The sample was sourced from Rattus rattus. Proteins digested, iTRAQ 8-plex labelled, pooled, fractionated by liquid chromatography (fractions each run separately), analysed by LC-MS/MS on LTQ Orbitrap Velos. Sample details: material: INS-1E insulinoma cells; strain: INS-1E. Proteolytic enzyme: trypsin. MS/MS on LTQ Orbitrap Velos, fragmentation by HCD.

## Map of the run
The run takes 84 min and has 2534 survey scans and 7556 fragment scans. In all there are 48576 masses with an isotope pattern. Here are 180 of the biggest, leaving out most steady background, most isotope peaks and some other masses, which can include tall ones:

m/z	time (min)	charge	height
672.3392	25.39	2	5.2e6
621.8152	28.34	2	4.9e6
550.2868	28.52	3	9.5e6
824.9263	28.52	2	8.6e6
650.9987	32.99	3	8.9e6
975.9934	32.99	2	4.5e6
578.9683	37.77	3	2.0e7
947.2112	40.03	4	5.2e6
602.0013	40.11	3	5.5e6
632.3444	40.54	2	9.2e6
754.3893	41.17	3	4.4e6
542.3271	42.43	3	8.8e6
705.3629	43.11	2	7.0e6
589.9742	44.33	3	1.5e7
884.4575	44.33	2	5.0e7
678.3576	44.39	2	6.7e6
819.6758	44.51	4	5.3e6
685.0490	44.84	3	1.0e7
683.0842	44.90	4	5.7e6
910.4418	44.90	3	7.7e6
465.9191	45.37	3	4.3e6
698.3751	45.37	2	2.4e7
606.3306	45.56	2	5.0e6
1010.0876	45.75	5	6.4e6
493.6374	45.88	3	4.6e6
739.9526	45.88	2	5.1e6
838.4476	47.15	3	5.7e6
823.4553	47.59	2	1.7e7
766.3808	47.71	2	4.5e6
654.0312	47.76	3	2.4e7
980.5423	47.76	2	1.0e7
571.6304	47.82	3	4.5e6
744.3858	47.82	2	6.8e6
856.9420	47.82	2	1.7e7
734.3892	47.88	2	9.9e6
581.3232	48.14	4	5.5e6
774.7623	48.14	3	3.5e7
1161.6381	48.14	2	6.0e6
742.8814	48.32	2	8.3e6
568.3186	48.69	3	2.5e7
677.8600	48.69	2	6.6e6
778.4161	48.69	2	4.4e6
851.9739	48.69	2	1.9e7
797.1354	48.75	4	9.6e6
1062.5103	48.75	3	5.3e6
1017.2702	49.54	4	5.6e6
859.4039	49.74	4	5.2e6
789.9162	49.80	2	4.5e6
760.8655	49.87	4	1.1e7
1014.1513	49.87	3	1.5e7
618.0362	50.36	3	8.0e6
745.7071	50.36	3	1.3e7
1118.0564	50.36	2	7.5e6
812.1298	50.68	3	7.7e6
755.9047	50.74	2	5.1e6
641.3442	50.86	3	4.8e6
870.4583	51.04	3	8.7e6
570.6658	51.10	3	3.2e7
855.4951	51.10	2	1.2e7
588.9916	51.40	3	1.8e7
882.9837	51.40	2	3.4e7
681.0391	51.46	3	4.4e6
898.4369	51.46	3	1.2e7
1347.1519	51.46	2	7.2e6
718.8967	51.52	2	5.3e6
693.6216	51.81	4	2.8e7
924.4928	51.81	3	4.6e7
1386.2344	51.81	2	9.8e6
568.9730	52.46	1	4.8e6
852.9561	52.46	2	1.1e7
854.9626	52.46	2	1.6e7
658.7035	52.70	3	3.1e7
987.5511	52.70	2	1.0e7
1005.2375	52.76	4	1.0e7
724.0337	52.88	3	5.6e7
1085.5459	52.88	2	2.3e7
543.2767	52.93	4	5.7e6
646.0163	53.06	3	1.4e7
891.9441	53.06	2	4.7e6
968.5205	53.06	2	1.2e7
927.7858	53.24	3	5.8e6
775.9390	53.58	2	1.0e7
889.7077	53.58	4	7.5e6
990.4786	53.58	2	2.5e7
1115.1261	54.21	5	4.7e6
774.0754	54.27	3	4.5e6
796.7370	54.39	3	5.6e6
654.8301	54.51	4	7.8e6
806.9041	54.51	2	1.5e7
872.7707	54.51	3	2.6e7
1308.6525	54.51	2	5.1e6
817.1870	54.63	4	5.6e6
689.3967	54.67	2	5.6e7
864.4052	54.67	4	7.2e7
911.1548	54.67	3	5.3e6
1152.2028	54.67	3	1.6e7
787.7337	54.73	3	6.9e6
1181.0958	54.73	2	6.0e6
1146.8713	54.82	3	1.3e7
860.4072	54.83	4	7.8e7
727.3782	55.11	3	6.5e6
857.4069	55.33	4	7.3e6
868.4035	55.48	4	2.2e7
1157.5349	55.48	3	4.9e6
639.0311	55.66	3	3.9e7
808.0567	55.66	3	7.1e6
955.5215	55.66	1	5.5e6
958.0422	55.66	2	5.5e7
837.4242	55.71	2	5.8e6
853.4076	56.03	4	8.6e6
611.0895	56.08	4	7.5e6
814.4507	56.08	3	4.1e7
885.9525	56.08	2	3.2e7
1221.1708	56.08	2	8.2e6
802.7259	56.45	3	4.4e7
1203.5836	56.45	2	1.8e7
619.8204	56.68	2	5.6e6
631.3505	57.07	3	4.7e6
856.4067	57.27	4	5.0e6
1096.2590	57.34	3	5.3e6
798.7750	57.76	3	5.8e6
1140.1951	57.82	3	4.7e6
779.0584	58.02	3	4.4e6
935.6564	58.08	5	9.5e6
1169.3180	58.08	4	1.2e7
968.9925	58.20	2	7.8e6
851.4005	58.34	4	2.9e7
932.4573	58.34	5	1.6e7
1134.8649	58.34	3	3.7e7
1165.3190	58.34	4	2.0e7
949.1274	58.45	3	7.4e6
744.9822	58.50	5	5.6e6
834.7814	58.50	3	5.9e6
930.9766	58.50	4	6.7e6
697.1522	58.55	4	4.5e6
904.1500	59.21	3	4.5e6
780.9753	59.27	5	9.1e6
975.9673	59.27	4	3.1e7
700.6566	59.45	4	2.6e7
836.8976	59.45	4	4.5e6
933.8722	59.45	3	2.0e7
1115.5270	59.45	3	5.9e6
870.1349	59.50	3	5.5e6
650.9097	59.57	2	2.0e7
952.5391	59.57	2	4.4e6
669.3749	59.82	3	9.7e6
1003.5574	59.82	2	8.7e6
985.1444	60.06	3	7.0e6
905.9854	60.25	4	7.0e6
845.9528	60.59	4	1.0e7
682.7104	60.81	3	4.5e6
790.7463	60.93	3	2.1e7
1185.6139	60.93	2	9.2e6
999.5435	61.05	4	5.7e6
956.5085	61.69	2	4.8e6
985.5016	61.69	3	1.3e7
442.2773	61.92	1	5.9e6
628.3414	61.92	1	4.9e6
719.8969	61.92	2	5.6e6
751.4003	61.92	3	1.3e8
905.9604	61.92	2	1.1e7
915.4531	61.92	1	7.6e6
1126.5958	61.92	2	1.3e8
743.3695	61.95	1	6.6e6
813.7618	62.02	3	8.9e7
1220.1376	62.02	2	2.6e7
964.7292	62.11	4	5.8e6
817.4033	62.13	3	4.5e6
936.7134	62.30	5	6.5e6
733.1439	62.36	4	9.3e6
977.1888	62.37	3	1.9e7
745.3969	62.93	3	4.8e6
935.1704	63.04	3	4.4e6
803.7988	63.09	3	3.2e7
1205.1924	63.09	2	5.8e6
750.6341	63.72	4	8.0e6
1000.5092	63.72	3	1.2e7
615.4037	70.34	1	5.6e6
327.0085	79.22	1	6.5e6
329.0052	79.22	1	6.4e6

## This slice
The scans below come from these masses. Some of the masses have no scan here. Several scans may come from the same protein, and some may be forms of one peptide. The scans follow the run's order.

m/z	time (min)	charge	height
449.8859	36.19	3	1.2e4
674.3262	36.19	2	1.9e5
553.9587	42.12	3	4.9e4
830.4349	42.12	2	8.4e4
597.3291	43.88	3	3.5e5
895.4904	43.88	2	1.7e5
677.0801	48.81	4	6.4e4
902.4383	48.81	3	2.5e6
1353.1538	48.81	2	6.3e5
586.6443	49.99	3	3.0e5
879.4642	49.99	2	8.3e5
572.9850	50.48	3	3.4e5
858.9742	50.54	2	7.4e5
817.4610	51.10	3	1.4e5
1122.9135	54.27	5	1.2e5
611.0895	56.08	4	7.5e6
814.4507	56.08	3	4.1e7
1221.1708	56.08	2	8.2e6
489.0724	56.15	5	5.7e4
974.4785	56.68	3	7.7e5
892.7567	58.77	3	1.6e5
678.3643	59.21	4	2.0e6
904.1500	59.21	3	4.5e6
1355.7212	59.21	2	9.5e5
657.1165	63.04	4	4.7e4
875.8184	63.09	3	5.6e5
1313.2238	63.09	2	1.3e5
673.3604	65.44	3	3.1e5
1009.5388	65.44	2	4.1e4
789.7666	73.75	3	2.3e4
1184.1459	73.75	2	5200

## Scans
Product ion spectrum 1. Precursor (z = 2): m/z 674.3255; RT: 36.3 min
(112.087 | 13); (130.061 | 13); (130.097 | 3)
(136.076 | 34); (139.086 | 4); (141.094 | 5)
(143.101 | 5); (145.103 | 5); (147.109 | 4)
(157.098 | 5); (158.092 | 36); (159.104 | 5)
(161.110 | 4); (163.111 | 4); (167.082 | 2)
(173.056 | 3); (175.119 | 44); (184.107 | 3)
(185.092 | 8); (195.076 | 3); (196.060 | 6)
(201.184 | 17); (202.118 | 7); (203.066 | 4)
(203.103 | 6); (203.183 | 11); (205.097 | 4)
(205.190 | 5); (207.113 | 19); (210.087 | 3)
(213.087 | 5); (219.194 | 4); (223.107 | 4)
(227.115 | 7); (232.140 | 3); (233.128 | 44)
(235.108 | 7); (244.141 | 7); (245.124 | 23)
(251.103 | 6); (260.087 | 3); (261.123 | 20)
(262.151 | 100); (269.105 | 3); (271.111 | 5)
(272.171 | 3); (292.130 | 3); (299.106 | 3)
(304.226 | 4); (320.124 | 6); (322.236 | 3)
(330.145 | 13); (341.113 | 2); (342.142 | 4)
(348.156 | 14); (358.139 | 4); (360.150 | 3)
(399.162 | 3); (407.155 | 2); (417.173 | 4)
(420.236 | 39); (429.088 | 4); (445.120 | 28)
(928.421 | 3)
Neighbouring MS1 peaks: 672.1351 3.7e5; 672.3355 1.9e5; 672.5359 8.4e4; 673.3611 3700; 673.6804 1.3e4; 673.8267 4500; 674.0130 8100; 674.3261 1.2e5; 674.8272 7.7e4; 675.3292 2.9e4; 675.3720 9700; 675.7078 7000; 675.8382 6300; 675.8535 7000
Annotated peaks:
175.12: y1 +R
262.15: y2 +S
928.42: y8
420.24: b1 +[iTRAQ8plex]-D
158.09: y1-NH3
244.14: y2-H2O
245.12: y2-NH3
360.15: y3-NH3
417.17: y4-NH3
173.06: int GD
203.07: int DS
205.10: int FG
207.11: int SF-CO
223.11: int YS-CO
233.13: int PY-CO
235.11: int SF
251.10: int YS
260.09: int GDS
261.12: int PY
292.13: int SFG
320.12: int FGD
330.15: int PYS-H2O
348.16: int PYS
407.16: int SFGD
112.09: R-NH3 immonium
136.08: Y immonium
Putative peptide: [iTRAQ8plex]-DPYSFGDSR, probability 90%

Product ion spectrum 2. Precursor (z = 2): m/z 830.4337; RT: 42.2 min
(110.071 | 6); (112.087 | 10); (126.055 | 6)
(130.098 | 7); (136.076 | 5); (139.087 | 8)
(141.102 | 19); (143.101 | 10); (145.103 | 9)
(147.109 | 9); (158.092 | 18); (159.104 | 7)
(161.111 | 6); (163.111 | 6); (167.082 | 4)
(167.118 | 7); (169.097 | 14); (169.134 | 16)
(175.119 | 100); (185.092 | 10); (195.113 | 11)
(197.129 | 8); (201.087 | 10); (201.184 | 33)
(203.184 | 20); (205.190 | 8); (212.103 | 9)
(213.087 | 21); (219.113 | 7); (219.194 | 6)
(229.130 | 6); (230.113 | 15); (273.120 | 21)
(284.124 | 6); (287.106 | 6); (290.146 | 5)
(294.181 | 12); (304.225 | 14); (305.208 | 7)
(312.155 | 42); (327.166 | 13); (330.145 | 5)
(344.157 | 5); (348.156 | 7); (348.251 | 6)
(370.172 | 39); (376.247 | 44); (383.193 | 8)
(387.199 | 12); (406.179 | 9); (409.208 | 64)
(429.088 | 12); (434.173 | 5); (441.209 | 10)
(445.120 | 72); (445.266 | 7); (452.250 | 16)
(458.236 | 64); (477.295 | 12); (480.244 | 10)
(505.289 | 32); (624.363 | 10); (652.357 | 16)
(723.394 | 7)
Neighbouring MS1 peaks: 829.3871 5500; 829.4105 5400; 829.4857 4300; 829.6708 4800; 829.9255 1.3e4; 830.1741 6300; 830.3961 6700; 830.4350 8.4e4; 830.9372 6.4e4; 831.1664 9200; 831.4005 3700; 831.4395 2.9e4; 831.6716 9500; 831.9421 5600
Annotated peaks:
175.12: y1 +R
290.15: y2 +D
387.20: y3 +P
458.24: y4 +A
376.25: b1 +[iTRAQ8plex]-A
505.29: b2 +E
652.36: b3 +F
723.39: b4 +A
158.09: y1-NH3
273.12: y2-NH3
370.17: y3-NH3
441.21: y4-NH3
348.25: a1
477.30: a2
624.36: a3
284.12: int DAP
294.18: int PPV
312.16: int PVD
330.15: int EFA-H2O
348.16: int EFA
383.19: int PVDA
409.21: int PPVD
480.24: int PPVDA
112.09: R-NH3 immonium
305.21: cleaved tag
Putative peptide: [iTRAQ8plex]-AEFAAPPVDAPDR, probability 99%

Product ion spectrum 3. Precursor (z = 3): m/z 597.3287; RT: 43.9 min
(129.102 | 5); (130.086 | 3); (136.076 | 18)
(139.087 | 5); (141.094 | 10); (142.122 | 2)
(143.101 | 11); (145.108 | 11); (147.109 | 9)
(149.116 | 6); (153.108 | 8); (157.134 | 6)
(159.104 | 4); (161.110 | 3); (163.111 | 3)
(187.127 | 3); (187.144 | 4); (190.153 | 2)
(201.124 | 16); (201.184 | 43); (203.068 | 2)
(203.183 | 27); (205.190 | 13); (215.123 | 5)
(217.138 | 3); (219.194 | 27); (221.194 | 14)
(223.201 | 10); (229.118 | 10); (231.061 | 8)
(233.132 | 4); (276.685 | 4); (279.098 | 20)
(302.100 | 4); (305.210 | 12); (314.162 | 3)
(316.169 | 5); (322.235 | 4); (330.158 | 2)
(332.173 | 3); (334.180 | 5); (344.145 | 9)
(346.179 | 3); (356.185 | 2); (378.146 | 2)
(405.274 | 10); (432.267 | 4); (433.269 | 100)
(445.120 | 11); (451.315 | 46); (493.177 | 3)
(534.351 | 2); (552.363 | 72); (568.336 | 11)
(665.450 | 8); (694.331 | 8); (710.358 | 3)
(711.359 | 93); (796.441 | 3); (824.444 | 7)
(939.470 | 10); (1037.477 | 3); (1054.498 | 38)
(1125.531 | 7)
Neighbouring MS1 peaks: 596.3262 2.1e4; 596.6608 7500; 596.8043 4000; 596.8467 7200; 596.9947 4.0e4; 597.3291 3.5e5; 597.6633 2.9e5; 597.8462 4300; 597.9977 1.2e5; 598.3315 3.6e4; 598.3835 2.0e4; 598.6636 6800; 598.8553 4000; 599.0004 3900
Annotated peaks:
451.32: y1 +K[iTRAQ8plex]
552.36: y2 +T
276.69: y2++
665.45: y3 +I
433.27: b1 +[iTRAQ8plex]-Q
711.36: b3 +YD
824.44: b4 +I
939.47: b5 +D
1054.50: b6 +D
1125.53: b7 +A
534.35: y2-H2O
694.33: b3-NH3
1037.48: b6-NH3
405.27: a1
568.34: a2
796.44: a4
201.12: int DI-CO
203.07: int DD-CO
229.12: int DI
231.06: int DD
279.10: int YD
302.10: int DDA
344.15: int DID
136.08: Y immonium
305.21: cleaved tag
Putative peptide: [iTRAQ8plex]-QYDIDDAITK[iTRAQ8plex], probability 99%

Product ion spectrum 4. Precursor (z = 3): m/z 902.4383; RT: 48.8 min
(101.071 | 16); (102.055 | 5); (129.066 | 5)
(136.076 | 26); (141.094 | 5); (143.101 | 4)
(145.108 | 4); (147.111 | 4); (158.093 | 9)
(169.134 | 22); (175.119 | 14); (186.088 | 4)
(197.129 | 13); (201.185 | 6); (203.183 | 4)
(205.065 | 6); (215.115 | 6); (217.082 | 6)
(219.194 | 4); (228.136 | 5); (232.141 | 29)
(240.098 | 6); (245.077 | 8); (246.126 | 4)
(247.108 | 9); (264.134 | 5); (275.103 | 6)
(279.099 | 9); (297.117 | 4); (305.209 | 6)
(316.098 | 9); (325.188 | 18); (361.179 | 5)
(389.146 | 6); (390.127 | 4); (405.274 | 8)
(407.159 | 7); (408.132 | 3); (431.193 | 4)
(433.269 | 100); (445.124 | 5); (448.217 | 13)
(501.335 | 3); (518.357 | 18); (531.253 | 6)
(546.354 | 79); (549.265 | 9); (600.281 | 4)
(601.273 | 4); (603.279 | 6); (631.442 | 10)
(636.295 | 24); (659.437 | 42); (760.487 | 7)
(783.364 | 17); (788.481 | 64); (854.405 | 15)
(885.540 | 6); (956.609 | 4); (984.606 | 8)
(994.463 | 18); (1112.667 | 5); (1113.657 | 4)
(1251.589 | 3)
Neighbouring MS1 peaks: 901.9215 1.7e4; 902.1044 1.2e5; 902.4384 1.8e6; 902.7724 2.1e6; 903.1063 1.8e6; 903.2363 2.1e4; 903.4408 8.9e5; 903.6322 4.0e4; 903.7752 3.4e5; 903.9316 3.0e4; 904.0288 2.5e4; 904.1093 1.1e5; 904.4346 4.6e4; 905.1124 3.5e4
Annotated peaks:
175.12: y1 +R
232.14: y2 +G
361.18: y3 +E
448.22: y4 +S
549.27: y5 +T
636.30: y6 +S
783.36: y7 +F
854.41: y8 +A
433.27: b1 +[iTRAQ8plex]-Q
546.35: b2 +L
659.44: b3 +I
788.48: b4 +E
885.54: b5 +P
984.61: b6 +V
1112.67: b7 +Q
158.09: y1-NH3
215.12: y2-NH3
431.19: y4-NH3
531.25: y5-H2O
994.46: y10-CH4SO
405.27: a1
518.36: a2
631.44: a3
760.49: a4
956.61: a6
169.13: int PV-CO
186.09: int QG
197.13: int PV
205.07: int GM[Oxidation]
217.08: int SE
228.14: int VQ
245.08: int DE
279.10: int YD
325.19: int PVQ
407.16: int QYD
603.28: int PVQYD
101.07: Q immonium
102.06: E immonium
136.08: Y immonium
305.21: cleaved tag
1113.66: b7 isotope
Putative peptide: [iTRAQ8plex]-QLIEPVQYDEQGM[Oxidation]AFSTSEGR, probability 99%

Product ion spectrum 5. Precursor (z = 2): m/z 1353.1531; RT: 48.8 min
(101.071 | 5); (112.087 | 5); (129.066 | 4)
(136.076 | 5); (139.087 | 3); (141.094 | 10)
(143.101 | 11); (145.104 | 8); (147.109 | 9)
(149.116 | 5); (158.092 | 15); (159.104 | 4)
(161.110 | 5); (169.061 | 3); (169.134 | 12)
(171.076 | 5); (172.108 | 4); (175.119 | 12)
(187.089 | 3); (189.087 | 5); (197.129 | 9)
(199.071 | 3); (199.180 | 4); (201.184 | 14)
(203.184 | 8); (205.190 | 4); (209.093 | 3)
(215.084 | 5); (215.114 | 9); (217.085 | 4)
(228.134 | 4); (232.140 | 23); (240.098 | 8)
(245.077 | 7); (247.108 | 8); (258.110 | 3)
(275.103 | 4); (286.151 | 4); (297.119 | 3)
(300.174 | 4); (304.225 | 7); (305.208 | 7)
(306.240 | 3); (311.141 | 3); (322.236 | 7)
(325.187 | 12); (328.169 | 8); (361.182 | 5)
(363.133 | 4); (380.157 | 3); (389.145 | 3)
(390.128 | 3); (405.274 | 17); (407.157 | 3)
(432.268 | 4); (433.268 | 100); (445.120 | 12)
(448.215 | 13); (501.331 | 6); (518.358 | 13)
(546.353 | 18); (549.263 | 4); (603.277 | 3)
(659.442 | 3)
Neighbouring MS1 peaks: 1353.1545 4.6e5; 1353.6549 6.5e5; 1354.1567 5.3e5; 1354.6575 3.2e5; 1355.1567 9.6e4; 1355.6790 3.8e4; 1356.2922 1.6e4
Same neutral mass as scan 4, in a different charge state and at about the same time. Recurring here: scan 4's b1, b2, b3, y1, y2, y3, y4 and y5.
Annotated peaks:
175.12: y1 +R
232.14: y2 +G
361.18: y3 +E
448.22: y4 +S
549.26: y5 +T
433.27: b1 +[iTRAQ8plex]-Q
546.35: b2 +L
659.44: b3 +I
158.09: y1-NH3
215.11: y2-NH3
405.27: a1
518.36: a2
169.13: int PV-CO
171.08: int ST-H2O
189.09: int ST
197.13: int PV
199.07: int SE-H2O
217.09: int SE
228.13: int VQ
240.10: int EQ-H2O
245.08: int DE
258.11: int EQ
325.19: int PVQ
407.16: int QYD
603.28: int PVQYD
101.07: Q immonium
112.09: R-NH3 immonium
136.08: Y immonium
305.21: cleaved tag
Putative peptide: [iTRAQ8plex]-QLIEPVQYDEQGM[Oxidation]AFSTSEGR, probability 90%

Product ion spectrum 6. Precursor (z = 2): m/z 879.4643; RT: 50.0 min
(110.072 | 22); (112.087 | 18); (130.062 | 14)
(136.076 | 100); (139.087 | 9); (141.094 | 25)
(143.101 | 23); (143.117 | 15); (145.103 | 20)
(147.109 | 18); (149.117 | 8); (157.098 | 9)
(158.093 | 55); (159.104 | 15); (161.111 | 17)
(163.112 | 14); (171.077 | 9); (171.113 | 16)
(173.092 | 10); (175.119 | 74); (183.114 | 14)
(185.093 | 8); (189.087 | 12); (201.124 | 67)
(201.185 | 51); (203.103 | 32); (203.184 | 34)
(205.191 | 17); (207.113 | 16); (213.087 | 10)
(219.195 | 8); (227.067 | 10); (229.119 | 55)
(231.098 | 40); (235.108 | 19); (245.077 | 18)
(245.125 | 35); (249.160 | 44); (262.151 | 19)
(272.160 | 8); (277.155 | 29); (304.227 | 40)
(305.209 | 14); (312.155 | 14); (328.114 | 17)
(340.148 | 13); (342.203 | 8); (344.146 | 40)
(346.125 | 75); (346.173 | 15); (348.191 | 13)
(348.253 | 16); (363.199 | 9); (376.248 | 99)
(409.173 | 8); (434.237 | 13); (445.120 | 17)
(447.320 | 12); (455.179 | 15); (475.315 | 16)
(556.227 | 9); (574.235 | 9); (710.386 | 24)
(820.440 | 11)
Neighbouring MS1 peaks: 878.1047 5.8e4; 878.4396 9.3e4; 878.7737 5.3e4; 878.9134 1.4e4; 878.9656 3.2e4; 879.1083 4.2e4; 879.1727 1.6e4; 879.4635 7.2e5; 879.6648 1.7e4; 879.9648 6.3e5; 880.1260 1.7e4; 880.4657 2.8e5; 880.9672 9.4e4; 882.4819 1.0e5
Annotated peaks:
175.12: y1 +R
262.15: y2 +S
363.20: y3 +T
434.24: y4 +A
710.39: y6 +LY
376.25: b1 +[iTRAQ8plex]-A
475.32: b2 +V
820.44: b5 +TED
158.09: y1-NH3
245.13: y2-NH3
346.17: y3-NH3
348.25: a1
447.32: a2
328.11: int TED-H2O
342.20: int LDL
344.15: int DLD
346.13: int TED
348.19: int LYA
112.09: R-NH3 immonium
136.08: Y immonium
305.21: cleaved tag
Putative peptide: [iTRAQ8plex]-AVTEDLDLYATSR, probability 99%

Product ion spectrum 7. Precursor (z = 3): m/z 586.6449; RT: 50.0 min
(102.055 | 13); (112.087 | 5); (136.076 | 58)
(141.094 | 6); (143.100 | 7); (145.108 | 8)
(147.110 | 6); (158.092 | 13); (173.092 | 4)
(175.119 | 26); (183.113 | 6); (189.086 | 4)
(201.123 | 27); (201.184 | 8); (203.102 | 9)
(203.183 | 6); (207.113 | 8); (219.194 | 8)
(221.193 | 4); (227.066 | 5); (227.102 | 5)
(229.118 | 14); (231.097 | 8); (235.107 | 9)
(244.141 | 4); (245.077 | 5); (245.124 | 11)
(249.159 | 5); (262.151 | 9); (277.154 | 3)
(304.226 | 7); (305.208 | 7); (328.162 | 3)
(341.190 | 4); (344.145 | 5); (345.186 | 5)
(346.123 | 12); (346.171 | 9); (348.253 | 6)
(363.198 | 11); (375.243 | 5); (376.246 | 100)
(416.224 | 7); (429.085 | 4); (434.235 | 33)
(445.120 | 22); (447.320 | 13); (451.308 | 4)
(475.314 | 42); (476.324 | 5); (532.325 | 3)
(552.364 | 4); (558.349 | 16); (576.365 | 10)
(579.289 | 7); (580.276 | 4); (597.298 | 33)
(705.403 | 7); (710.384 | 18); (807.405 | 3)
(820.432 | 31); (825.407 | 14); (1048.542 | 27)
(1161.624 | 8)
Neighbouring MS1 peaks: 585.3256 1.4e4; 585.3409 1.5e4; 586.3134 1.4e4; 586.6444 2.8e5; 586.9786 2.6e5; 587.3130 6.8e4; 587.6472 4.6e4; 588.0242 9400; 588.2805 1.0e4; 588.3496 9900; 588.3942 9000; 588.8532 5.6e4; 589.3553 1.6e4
Same neutral mass as scan 6, at another charge and at about the same time. The peaks in common include scan 6's b1, b2, b5, y1, y2, y3, y4 and y6.
Annotated peaks:
175.12: y1 +R
262.15: y2 +S
363.20: y3 +T
434.24: y4 +A
597.30: y5 +Y
710.38: y6 +L
825.41: y7 +D
376.25: b1 +[iTRAQ8plex]-A
475.31: b2 +V
576.37: b3 +T
705.40: b4 +E
820.43: b5 +D
1048.54: b7 +LD
1161.62: b8 +L
158.09: y1-NH3
244.14: y2-H2O
245.12: y2-NH3
345.19: y3-H2O
346.17: y3-NH3
416.22: y4-H2O
579.29: y5-H2O
580.28: y5-NH3
807.41: y7-H2O
558.35: b3-H2O
348.25: a1
447.32: a2
173.09: int AT
183.11: int VT-H2O
189.09: int TS
201.12: int VT
203.10: int TE-CO
207.11: int YA-CO
227.07: int ED-H2O
229.12: int DL
231.10: int TE
235.11: int YA
245.08: int ED
249.16: int LY-CO
277.15: int LY
344.15: int DLD
346.12: int TED
102.06: E immonium
112.09: R-NH3 immonium
136.08: Y immonium
305.21: cleaved tag
476.32: b2 isotope
Putative peptide: [iTRAQ8plex]-AVTEDLDLYATSR, probability 99%

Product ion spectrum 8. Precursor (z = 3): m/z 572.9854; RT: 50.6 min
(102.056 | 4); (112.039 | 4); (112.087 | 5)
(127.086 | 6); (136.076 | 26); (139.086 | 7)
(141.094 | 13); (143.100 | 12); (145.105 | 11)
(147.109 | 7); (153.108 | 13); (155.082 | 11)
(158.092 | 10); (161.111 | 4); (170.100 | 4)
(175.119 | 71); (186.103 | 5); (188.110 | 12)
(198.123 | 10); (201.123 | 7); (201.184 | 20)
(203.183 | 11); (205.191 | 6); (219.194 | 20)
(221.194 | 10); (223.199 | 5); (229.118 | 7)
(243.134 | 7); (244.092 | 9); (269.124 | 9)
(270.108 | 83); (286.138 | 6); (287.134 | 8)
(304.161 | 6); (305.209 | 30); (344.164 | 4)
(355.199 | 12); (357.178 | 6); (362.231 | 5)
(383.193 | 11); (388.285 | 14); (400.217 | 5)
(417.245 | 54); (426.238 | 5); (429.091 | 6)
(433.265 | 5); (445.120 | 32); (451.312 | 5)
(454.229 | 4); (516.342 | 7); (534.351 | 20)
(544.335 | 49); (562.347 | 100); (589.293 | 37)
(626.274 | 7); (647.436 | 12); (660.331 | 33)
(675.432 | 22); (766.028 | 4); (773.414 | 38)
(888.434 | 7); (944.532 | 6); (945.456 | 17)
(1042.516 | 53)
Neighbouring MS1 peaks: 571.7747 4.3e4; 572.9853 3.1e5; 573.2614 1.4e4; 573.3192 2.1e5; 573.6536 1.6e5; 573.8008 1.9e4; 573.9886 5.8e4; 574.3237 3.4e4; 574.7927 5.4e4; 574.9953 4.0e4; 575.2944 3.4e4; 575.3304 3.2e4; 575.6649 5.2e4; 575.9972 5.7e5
Annotated peaks:
175.12: y1 +R
304.16: y2 +E
417.25: y3 +L
589.29: y5 +GD
660.33: y6 +A
773.41: y7 +L
888.43: y8 +D
945.46: y9 +G
1042.52: y10 +P
562.35: b2 +[Acetyl]-SK[iTRAQ8plex]
675.43: b3 +L
944.53: b6 +PGD
158.09: y1-NH3
287.13: y2-NH3
400.22: y3-NH3
544.34: b2-H2O
102.06: a1
534.35: a2
647.44: a3
127.09: int PG-CO
155.08: int PG
201.12: int DL-CO
229.12: int DL
243.13: int LE
244.09: int AGD
270.11: int PGD
286.14: int GDL
357.18: int GDLA
383.19: int LPGD
454.23: int PGDLA
112.09: R-NH3 immonium
305.21: cleaved tag
Putative peptide: [Acetyl]-SK[iTRAQ8plex]LPGDLAGDLER, probability 99%

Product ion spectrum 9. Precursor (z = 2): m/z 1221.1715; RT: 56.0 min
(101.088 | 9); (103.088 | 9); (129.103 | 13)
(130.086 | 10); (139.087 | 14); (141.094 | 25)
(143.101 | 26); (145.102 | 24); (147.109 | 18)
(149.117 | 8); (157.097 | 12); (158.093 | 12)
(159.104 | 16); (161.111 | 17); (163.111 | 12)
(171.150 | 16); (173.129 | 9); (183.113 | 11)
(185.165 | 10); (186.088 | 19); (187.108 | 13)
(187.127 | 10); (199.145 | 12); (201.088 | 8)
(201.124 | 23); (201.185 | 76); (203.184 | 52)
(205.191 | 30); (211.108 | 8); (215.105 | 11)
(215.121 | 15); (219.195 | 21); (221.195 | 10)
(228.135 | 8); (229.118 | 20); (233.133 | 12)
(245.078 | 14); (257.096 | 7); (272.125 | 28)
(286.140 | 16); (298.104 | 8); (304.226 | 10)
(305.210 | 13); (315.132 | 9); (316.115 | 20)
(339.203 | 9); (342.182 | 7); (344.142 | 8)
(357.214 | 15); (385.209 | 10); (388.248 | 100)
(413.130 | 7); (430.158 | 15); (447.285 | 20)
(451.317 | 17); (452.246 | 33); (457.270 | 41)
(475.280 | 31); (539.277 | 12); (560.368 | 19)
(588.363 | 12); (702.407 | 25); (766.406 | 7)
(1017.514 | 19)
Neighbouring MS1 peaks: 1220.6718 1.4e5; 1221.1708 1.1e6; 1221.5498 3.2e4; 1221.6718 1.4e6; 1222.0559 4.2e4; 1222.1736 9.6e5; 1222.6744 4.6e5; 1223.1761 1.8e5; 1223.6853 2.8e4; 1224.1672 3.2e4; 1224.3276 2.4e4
Annotated peaks:
451.32: y1 +K[iTRAQ8plex]
452.25: b1 +[iTRAQ8plex]-M[Oxidation]
539.28: b2 +S
766.41: b4 +IN
475.28: b2-CH4SO
588.36: b3-CH4SO
702.41: b4-CH4SO
1017.51: b7-CH4SO
305.21: cleaved tag
Putative peptide: [iTRAQ8plex]-M[Oxidation]SINAEDVVVGDLVEVK[iTRAQ8plex], probability 90%

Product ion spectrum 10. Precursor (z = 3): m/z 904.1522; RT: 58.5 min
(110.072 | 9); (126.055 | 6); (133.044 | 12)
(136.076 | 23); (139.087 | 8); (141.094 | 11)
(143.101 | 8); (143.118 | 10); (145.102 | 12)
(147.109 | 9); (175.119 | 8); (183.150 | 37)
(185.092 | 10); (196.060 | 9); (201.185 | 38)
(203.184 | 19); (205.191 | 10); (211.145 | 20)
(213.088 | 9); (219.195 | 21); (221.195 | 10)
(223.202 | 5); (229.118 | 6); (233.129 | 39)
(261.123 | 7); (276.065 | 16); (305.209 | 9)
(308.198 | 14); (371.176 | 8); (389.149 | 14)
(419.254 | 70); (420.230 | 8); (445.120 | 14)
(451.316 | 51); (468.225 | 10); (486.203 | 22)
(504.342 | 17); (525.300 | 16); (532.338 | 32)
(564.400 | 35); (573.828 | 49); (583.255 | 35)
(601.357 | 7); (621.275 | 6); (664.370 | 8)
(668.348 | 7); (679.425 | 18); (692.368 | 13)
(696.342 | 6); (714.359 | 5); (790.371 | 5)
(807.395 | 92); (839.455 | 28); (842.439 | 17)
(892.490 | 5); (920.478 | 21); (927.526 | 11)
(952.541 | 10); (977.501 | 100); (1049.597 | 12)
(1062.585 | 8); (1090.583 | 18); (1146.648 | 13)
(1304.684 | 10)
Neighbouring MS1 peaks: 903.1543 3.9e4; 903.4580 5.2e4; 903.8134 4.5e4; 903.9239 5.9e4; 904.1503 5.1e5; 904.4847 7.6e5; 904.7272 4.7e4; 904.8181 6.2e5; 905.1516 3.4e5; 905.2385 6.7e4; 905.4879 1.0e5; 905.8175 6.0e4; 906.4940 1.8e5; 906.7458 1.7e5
Annotated peaks:
451.32: y1 +K[iTRAQ8plex]
564.40: y2 +I
679.43: y3 +D
839.46: y4 +C[Carbamidomethyl]
420.23: y4++
952.54: y5 +L
1049.60: y6 +P
525.30: y6++
1146.65: y7 +P
573.83: y7++
419.25: b1 +[iTRAQ8plex]-N
532.34: b2 +L
692.37: b3 +C[Carbamidomethyl]
807.40: b4 +D
920.48: b5 +L
977.50: b6 +G
1090.58: b7 +I
1304.68: b9 +VD
790.37: b4-NH3
504.34: a2
664.37: a3
892.49: a5
1062.59: a7
183.15: int PL-CO
185.09: int DP-CO
211.15: int PL
213.09: int DP
229.12: int DL
233.13: int PY-CO
261.12: int PY
276.07: int C[Carbamidomethyl]D
308.20: int PPL
371.18: int PLC[Carbamidomethyl]
389.15: int LC[Carbamidomethyl]D
468.23: int PPLC[Carbamidomethyl]
486.20: int PLC[Carbamidomethyl]D
583.26: int PPLC[Carbamidomethyl]D
696.34: int PPLC[Carbamidomethyl]DI
133.04: C(cam) immonium
136.08: Y immonium
305.21: cleaved tag
Putative peptide: [iTRAQ8plex]-NLC[Carbamidomethyl]DLGIVDPYPPLC[Carbamidomethyl]DIK[iTRAQ8plex], probability 99%

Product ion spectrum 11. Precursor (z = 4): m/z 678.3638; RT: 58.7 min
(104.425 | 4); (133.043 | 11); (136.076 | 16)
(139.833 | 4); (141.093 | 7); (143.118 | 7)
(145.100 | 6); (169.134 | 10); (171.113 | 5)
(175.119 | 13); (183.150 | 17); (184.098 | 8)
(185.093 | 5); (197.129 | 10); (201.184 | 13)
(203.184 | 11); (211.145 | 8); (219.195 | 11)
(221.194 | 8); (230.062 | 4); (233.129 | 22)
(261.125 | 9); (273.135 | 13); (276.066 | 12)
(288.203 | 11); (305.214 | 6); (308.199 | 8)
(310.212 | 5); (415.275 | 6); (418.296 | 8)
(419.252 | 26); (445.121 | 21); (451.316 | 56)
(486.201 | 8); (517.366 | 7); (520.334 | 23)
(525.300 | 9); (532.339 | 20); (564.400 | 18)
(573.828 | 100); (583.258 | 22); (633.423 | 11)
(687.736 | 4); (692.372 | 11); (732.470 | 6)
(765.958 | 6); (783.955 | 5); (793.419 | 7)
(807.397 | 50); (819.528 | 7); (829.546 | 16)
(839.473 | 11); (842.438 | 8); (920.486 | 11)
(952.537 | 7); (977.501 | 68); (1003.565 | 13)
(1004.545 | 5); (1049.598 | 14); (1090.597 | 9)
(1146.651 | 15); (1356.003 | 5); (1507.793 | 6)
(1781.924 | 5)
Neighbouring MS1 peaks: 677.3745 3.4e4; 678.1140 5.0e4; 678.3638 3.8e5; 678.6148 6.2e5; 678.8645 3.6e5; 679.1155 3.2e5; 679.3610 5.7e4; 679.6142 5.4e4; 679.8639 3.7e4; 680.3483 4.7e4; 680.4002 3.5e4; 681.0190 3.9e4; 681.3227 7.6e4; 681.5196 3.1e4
Same neutral mass as scan 10, in a different charge state and at about the same time. Recurring here: that scan's y1, y2, y4, y5, y6, y6++, y7 and y7++.
Annotated peaks:
451.32: y1 +K[iTRAQ8plex]
564.40: y2 +I
839.47: y4 +C[Carbamidomethyl]D
952.54: y5 +L
1049.60: y6 +P
525.30: y6++
1146.65: y7 +P
573.83: y7++
419.25: b1 +[iTRAQ8plex]-N
532.34: b2 +L
692.37: b3 +C[Carbamidomethyl]
807.40: b4 +D
920.49: b5 +L
977.50: b6 +G
1090.60: b7 +I
143.12: int LG-CO
171.11: int LG
183.15: int PL-CO
211.15: int PL
233.13: int PY-CO
261.13: int PY
276.07: int C[Carbamidomethyl]D
308.20: int PPL
486.20: int PLC[Carbamidomethyl]D
583.26: int PPLC[Carbamidomethyl]D
133.04: C(cam) immonium
136.08: Y immonium
305.21: cleaved tag
Putative peptide: [iTRAQ8plex]-NLC[Carbamidomethyl]DLGIVDPYPPLC[Carbamidomethyl]DIK[iTRAQ8plex], probability 99%

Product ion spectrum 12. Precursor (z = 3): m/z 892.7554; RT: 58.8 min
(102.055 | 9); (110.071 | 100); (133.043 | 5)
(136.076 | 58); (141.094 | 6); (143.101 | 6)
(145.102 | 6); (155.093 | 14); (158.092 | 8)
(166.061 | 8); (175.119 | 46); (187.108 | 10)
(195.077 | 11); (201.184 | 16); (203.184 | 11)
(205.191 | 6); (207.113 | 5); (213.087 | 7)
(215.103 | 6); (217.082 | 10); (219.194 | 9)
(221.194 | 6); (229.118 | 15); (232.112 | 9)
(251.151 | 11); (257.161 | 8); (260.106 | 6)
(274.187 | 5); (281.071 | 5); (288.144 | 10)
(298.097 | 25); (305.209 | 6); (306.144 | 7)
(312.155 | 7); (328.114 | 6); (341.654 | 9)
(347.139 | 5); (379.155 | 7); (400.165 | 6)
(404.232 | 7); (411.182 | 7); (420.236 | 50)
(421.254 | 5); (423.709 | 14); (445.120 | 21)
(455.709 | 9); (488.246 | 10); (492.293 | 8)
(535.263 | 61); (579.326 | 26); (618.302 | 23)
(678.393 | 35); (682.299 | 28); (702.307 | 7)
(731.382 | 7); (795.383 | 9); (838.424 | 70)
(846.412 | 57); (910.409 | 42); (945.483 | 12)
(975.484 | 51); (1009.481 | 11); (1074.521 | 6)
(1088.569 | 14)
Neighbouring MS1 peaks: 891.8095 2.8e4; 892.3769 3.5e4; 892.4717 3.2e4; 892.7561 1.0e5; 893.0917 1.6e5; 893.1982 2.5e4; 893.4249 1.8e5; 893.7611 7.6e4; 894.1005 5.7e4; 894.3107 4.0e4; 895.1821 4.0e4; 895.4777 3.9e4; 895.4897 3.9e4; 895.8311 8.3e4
Annotated peaks:
175.12: y1 +R
274.19: y2 +V
421.25: y3 +F
492.29: y4 +A
579.33: y5 +S
678.39: y6 +V
838.42: y7 +C[Carbamidomethyl]
975.48: y8 +H
488.25: y8++
1088.57: y9 +I
420.24: b1 +[iTRAQ8plex]-D
535.26: b2 +D
682.30: b3 +M[Oxidation]
795.38: b4 +L
910.41: b5 +D
1009.48: b6 +V
158.09: y1-NH3
257.16: y2-NH3
404.23: y3-NH3
618.30: b3-CH4SO
731.38: b4-CH4SO
846.41: b5-CH4SO
945.48: b6-CH4SO
1074.52: b7-CH4SO
187.11: int VS
215.10: int DV
217.08: int TD
229.12: int LD
232.11: int C[Carbamidomethyl]V-CO
251.15: int IH
260.11: int C[Carbamidomethyl]V
298.10: int HC[Carbamidomethyl]
306.14: int SAF
347.14: int C[Carbamidomethyl]VS
411.18: int IHC[Carbamidomethyl]
102.06: E immonium
110.07: H immonium
133.04: C(cam) immonium
136.08: Y immonium
305.21: cleaved tag
Putative peptide: [iTRAQ8plex]-DDM[Oxidation]LDVETDAYIHC[Carbamidomethyl]VSAFVR, probability 99%

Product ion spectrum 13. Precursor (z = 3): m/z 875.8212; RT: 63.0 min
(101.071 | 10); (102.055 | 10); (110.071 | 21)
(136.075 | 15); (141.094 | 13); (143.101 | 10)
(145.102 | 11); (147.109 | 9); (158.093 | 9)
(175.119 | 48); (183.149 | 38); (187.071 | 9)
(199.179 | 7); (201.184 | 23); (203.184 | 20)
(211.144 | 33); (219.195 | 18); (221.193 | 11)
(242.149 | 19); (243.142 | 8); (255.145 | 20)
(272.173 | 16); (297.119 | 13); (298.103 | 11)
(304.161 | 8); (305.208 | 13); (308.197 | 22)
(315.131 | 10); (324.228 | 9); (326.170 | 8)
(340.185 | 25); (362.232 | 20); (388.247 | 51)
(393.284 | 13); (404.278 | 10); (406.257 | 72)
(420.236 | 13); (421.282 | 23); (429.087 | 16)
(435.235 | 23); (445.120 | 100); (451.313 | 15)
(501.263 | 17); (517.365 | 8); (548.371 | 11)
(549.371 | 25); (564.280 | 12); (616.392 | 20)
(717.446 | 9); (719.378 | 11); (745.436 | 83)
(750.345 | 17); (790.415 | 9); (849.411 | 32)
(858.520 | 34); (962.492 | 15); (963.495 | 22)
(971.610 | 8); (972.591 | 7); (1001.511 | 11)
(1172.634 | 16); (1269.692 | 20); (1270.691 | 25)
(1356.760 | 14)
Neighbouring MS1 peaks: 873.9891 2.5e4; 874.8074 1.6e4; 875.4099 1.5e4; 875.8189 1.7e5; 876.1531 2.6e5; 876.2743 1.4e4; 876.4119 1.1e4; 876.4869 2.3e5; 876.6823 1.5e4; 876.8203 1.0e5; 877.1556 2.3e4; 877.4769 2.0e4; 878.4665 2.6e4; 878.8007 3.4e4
Annotated peaks:
175.12: y1 +R
272.17: y2 +P
435.24: y3 +Y
564.28: y4 +E
750.35: y6 +GE
849.41: y7 +V
962.49: y8 +I
1172.63: y10 +PI
1269.69: y11 +P
406.26: b1 +[iTRAQ8plex]-T
616.39: b3 +PI
745.44: b4 +E
858.52: b5 +I
971.61: b6 +L
1356.76: b10
158.09: y1-NH3
255.15: y2-NH3
719.38: y13-H2O++
717.45: a4
308.20: int PPI
315.13: int QAD
324.23: int PII
340.19: int PIE
421.28: int PPII
101.07: Q immonium
102.06: E immonium
136.08: Y immonium
305.21: cleaved tag
1270.69: y11 isotope
Putative peptide: [iTRAQ8plex]-TPIEILQADAPPIIVGEEYPR, probability 99%

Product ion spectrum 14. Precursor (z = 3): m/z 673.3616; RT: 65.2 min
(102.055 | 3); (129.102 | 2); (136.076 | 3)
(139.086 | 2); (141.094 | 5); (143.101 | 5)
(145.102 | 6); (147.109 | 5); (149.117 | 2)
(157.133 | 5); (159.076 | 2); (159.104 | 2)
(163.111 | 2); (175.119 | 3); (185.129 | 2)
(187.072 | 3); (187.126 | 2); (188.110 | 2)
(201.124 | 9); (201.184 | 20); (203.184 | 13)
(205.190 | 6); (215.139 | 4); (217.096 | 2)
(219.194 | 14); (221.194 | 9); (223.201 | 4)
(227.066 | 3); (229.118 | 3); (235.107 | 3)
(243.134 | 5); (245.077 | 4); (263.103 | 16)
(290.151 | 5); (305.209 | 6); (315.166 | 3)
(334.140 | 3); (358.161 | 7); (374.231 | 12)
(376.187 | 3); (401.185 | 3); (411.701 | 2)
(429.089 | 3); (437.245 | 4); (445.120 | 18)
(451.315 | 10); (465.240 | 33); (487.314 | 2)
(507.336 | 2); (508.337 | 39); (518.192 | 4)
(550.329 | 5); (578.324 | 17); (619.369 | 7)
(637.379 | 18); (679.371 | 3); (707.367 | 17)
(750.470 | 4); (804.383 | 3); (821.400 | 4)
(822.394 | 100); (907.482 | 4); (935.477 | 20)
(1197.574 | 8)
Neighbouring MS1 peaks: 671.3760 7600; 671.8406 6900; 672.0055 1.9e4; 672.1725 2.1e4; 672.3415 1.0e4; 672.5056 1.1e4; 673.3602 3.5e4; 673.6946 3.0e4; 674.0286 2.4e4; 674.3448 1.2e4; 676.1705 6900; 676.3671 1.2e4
Annotated peaks:
451.32: y1 +K[iTRAQ8plex]
508.34: y2 +G
637.38: y3 +E
465.24: b1 +[iTRAQ8plex]-C[Carbamidomethyl]
578.32: b2 +L
707.37: b3 +E
822.39: b4 +D
935.48: b5 +I
1197.57: b7 +FD
619.37: y3-H2O
804.38: b4-H2O
437.25: a1
550.33: a2
679.37: a3
907.48: a5
157.13: int AL-CO
159.08: int DA-CO
185.13: int AL
187.07: int DA
201.12: int DI-CO
215.14: int LE-CO
227.07: int ED-H2O
229.12: int DI
235.11: int FD-CO
243.13: int LE
245.08: int ED
263.10: int FD
334.14: int FDA
358.16: int LED
376.19: int DIF
102.06: E immonium
305.21: cleaved tag
Putative peptide: [iTRAQ8plex]-C[Carbamidomethyl]LEDIFDALEGK[iTRAQ8plex], probability 99%

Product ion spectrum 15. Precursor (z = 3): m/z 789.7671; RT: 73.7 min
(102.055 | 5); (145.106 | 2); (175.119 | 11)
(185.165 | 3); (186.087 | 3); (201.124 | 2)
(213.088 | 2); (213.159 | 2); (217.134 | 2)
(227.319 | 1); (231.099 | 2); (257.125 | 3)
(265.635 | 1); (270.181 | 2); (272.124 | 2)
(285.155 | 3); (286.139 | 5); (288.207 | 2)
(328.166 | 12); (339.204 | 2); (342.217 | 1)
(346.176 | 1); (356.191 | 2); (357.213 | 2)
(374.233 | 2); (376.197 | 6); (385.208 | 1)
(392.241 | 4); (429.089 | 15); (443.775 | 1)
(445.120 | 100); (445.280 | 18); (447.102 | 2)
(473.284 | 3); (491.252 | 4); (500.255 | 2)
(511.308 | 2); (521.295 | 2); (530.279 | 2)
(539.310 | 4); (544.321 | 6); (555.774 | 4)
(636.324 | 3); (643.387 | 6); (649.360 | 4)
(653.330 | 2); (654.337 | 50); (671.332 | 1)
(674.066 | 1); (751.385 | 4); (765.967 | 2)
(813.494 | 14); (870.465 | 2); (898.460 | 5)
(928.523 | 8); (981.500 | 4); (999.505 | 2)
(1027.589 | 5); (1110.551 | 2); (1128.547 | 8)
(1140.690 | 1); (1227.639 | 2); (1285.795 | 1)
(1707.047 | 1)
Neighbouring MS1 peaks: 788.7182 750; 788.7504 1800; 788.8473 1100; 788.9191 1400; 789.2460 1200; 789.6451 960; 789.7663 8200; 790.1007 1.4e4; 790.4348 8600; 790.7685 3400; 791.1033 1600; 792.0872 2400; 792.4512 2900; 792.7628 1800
Annotated peaks:
175.12: y1 +R
288.21: y2 +L
473.28: y4 +NA
544.32: y5 +A
643.39: y6 +V
813.49: y8 +GI
928.52: y9 +D
1027.59: y10 +V
1140.69: y11 +I
392.24: b1 +[iTRAQ8plex]-S
539.31: b2 +F
654.34: b3 +D
751.39: b4 +P
898.46: b5 +F
999.51: b6 +T
1128.55: b7 +E
1227.64: b8 +V
342.22: y3-NH3
521.30: b2-H2O
636.32: b3-H2O
981.50: b6-H2O
1110.55: b7-H2O
511.31: a2
870.47: a5
257.13: int ANA
270.18: int GIV
272.12: int VDG
285.16: int VAN
286.14: int DGI
328.17: int PFT-H2O
346.18: int PFT
356.19: int VANA
385.21: int IVDG
102.06: E immonium
Putative peptide: [iTRAQ8plex]-SFDPFTEVIVDGIVANALR, probability 99%

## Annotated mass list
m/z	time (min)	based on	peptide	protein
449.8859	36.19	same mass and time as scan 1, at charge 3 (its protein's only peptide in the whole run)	[iTRAQ8plex]-DPYSFGDSR	Ncoa5 (rests on one peptide)
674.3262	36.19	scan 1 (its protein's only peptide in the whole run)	[iTRAQ8plex]-DPYSFGDSR	Ncoa5 (rests on one peptide)
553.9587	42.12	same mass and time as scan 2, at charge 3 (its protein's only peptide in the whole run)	[iTRAQ8plex]-AEFAAPPVDAPDR	Exosc8 (rests on one peptide)
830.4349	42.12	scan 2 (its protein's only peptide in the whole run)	[iTRAQ8plex]-AEFAAPPVDAPDR	Exosc8 (rests on one peptide)
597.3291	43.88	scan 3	[iTRAQ8plex]-QYDIDDAITK[iTRAQ8plex]	a variant or close relative of Plec
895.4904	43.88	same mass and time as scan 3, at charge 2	[iTRAQ8plex]-QYDIDDAITK[iTRAQ8plex]	a variant or close relative of Plec
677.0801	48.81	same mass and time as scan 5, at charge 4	[iTRAQ8plex]-QLIEPVQYDEQGM[Oxidation]AFSTSEGR	Mrps9
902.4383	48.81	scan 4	[iTRAQ8plex]-QLIEPVQYDEQGM[Oxidation]AFSTSEGR	Mrps9
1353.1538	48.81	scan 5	[iTRAQ8plex]-QLIEPVQYDEQGM[Oxidation]AFSTSEGR	Mrps9
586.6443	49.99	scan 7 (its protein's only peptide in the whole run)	[iTRAQ8plex]-AVTEDLDLYATSR	Micu3 (rests on one peptide)
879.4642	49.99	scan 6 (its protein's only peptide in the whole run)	[iTRAQ8plex]-AVTEDLDLYATSR	Micu3 (rests on one peptide)
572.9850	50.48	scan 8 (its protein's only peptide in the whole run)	[Acetyl]-SK[iTRAQ8plex]LPGDLAGDLER	Stard3 (rests on one peptide)
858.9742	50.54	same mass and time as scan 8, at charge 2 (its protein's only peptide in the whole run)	[Acetyl]-SK[iTRAQ8plex]LPGDLAGDLER	Stard3 (rests on one peptide)
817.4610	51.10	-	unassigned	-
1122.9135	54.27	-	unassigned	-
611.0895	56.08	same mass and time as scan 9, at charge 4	[iTRAQ8plex]-M[Oxidation]SINAEDVVVGDLVEVK[iTRAQ8plex]	Atp1a1
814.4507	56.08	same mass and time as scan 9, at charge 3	[iTRAQ8plex]-M[Oxidation]SINAEDVVVGDLVEVK[iTRAQ8plex]	Atp1a1
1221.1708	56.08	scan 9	[iTRAQ8plex]-M[Oxidation]SINAEDVVVGDLVEVK[iTRAQ8plex]	Atp1a1
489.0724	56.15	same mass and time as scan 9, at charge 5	[iTRAQ8plex]-M[Oxidation]SINAEDVVVGDLVEVK[iTRAQ8plex]	Atp1a1
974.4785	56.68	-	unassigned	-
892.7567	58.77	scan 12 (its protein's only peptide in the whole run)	[iTRAQ8plex]-DDM[Oxidation]LDVETDAYIHC[Carbamidomethyl]VSAFVR	Exoc7 (rests on one peptide)
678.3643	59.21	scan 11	[iTRAQ8plex]-NLC[Carbamidomethyl]DLGIVDPYPPLC[Carbamidomethyl]DIK[iTRAQ8plex]	Metap2
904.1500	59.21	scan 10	[iTRAQ8plex]-NLC[Carbamidomethyl]DLGIVDPYPPLC[Carbamidomethyl]DIK[iTRAQ8plex]	Metap2
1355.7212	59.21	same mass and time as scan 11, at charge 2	[iTRAQ8plex]-NLC[Carbamidomethyl]DLGIVDPYPPLC[Carbamidomethyl]DIK[iTRAQ8plex]	Metap2
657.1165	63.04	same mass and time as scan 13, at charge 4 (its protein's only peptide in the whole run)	[iTRAQ8plex]-TPIEILQADAPPIIVGEEYPR	Otud6b (rests on one peptide)
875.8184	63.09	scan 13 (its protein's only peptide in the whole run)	[iTRAQ8plex]-TPIEILQADAPPIIVGEEYPR	Otud6b (rests on one peptide)
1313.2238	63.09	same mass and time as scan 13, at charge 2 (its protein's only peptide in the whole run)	[iTRAQ8plex]-TPIEILQADAPPIIVGEEYPR	Otud6b (rests on one peptide)
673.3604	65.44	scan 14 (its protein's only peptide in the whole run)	[iTRAQ8plex]-C[Carbamidomethyl]LEDIFDALEGK[iTRAQ8plex]	Cpt2 (rests on one peptide)
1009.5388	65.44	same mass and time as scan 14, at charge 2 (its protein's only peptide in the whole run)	[iTRAQ8plex]-C[Carbamidomethyl]LEDIFDALEGK[iTRAQ8plex]	Cpt2 (rests on one peptide)
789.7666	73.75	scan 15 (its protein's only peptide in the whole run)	[iTRAQ8plex]-SFDPFTEVIVDGIVANALR	Plcb3 (rests on one peptide)
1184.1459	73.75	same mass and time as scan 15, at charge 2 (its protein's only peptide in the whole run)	[iTRAQ8plex]-SFDPFTEVIVDGIVANALR	Plcb3 (rests on one peptide)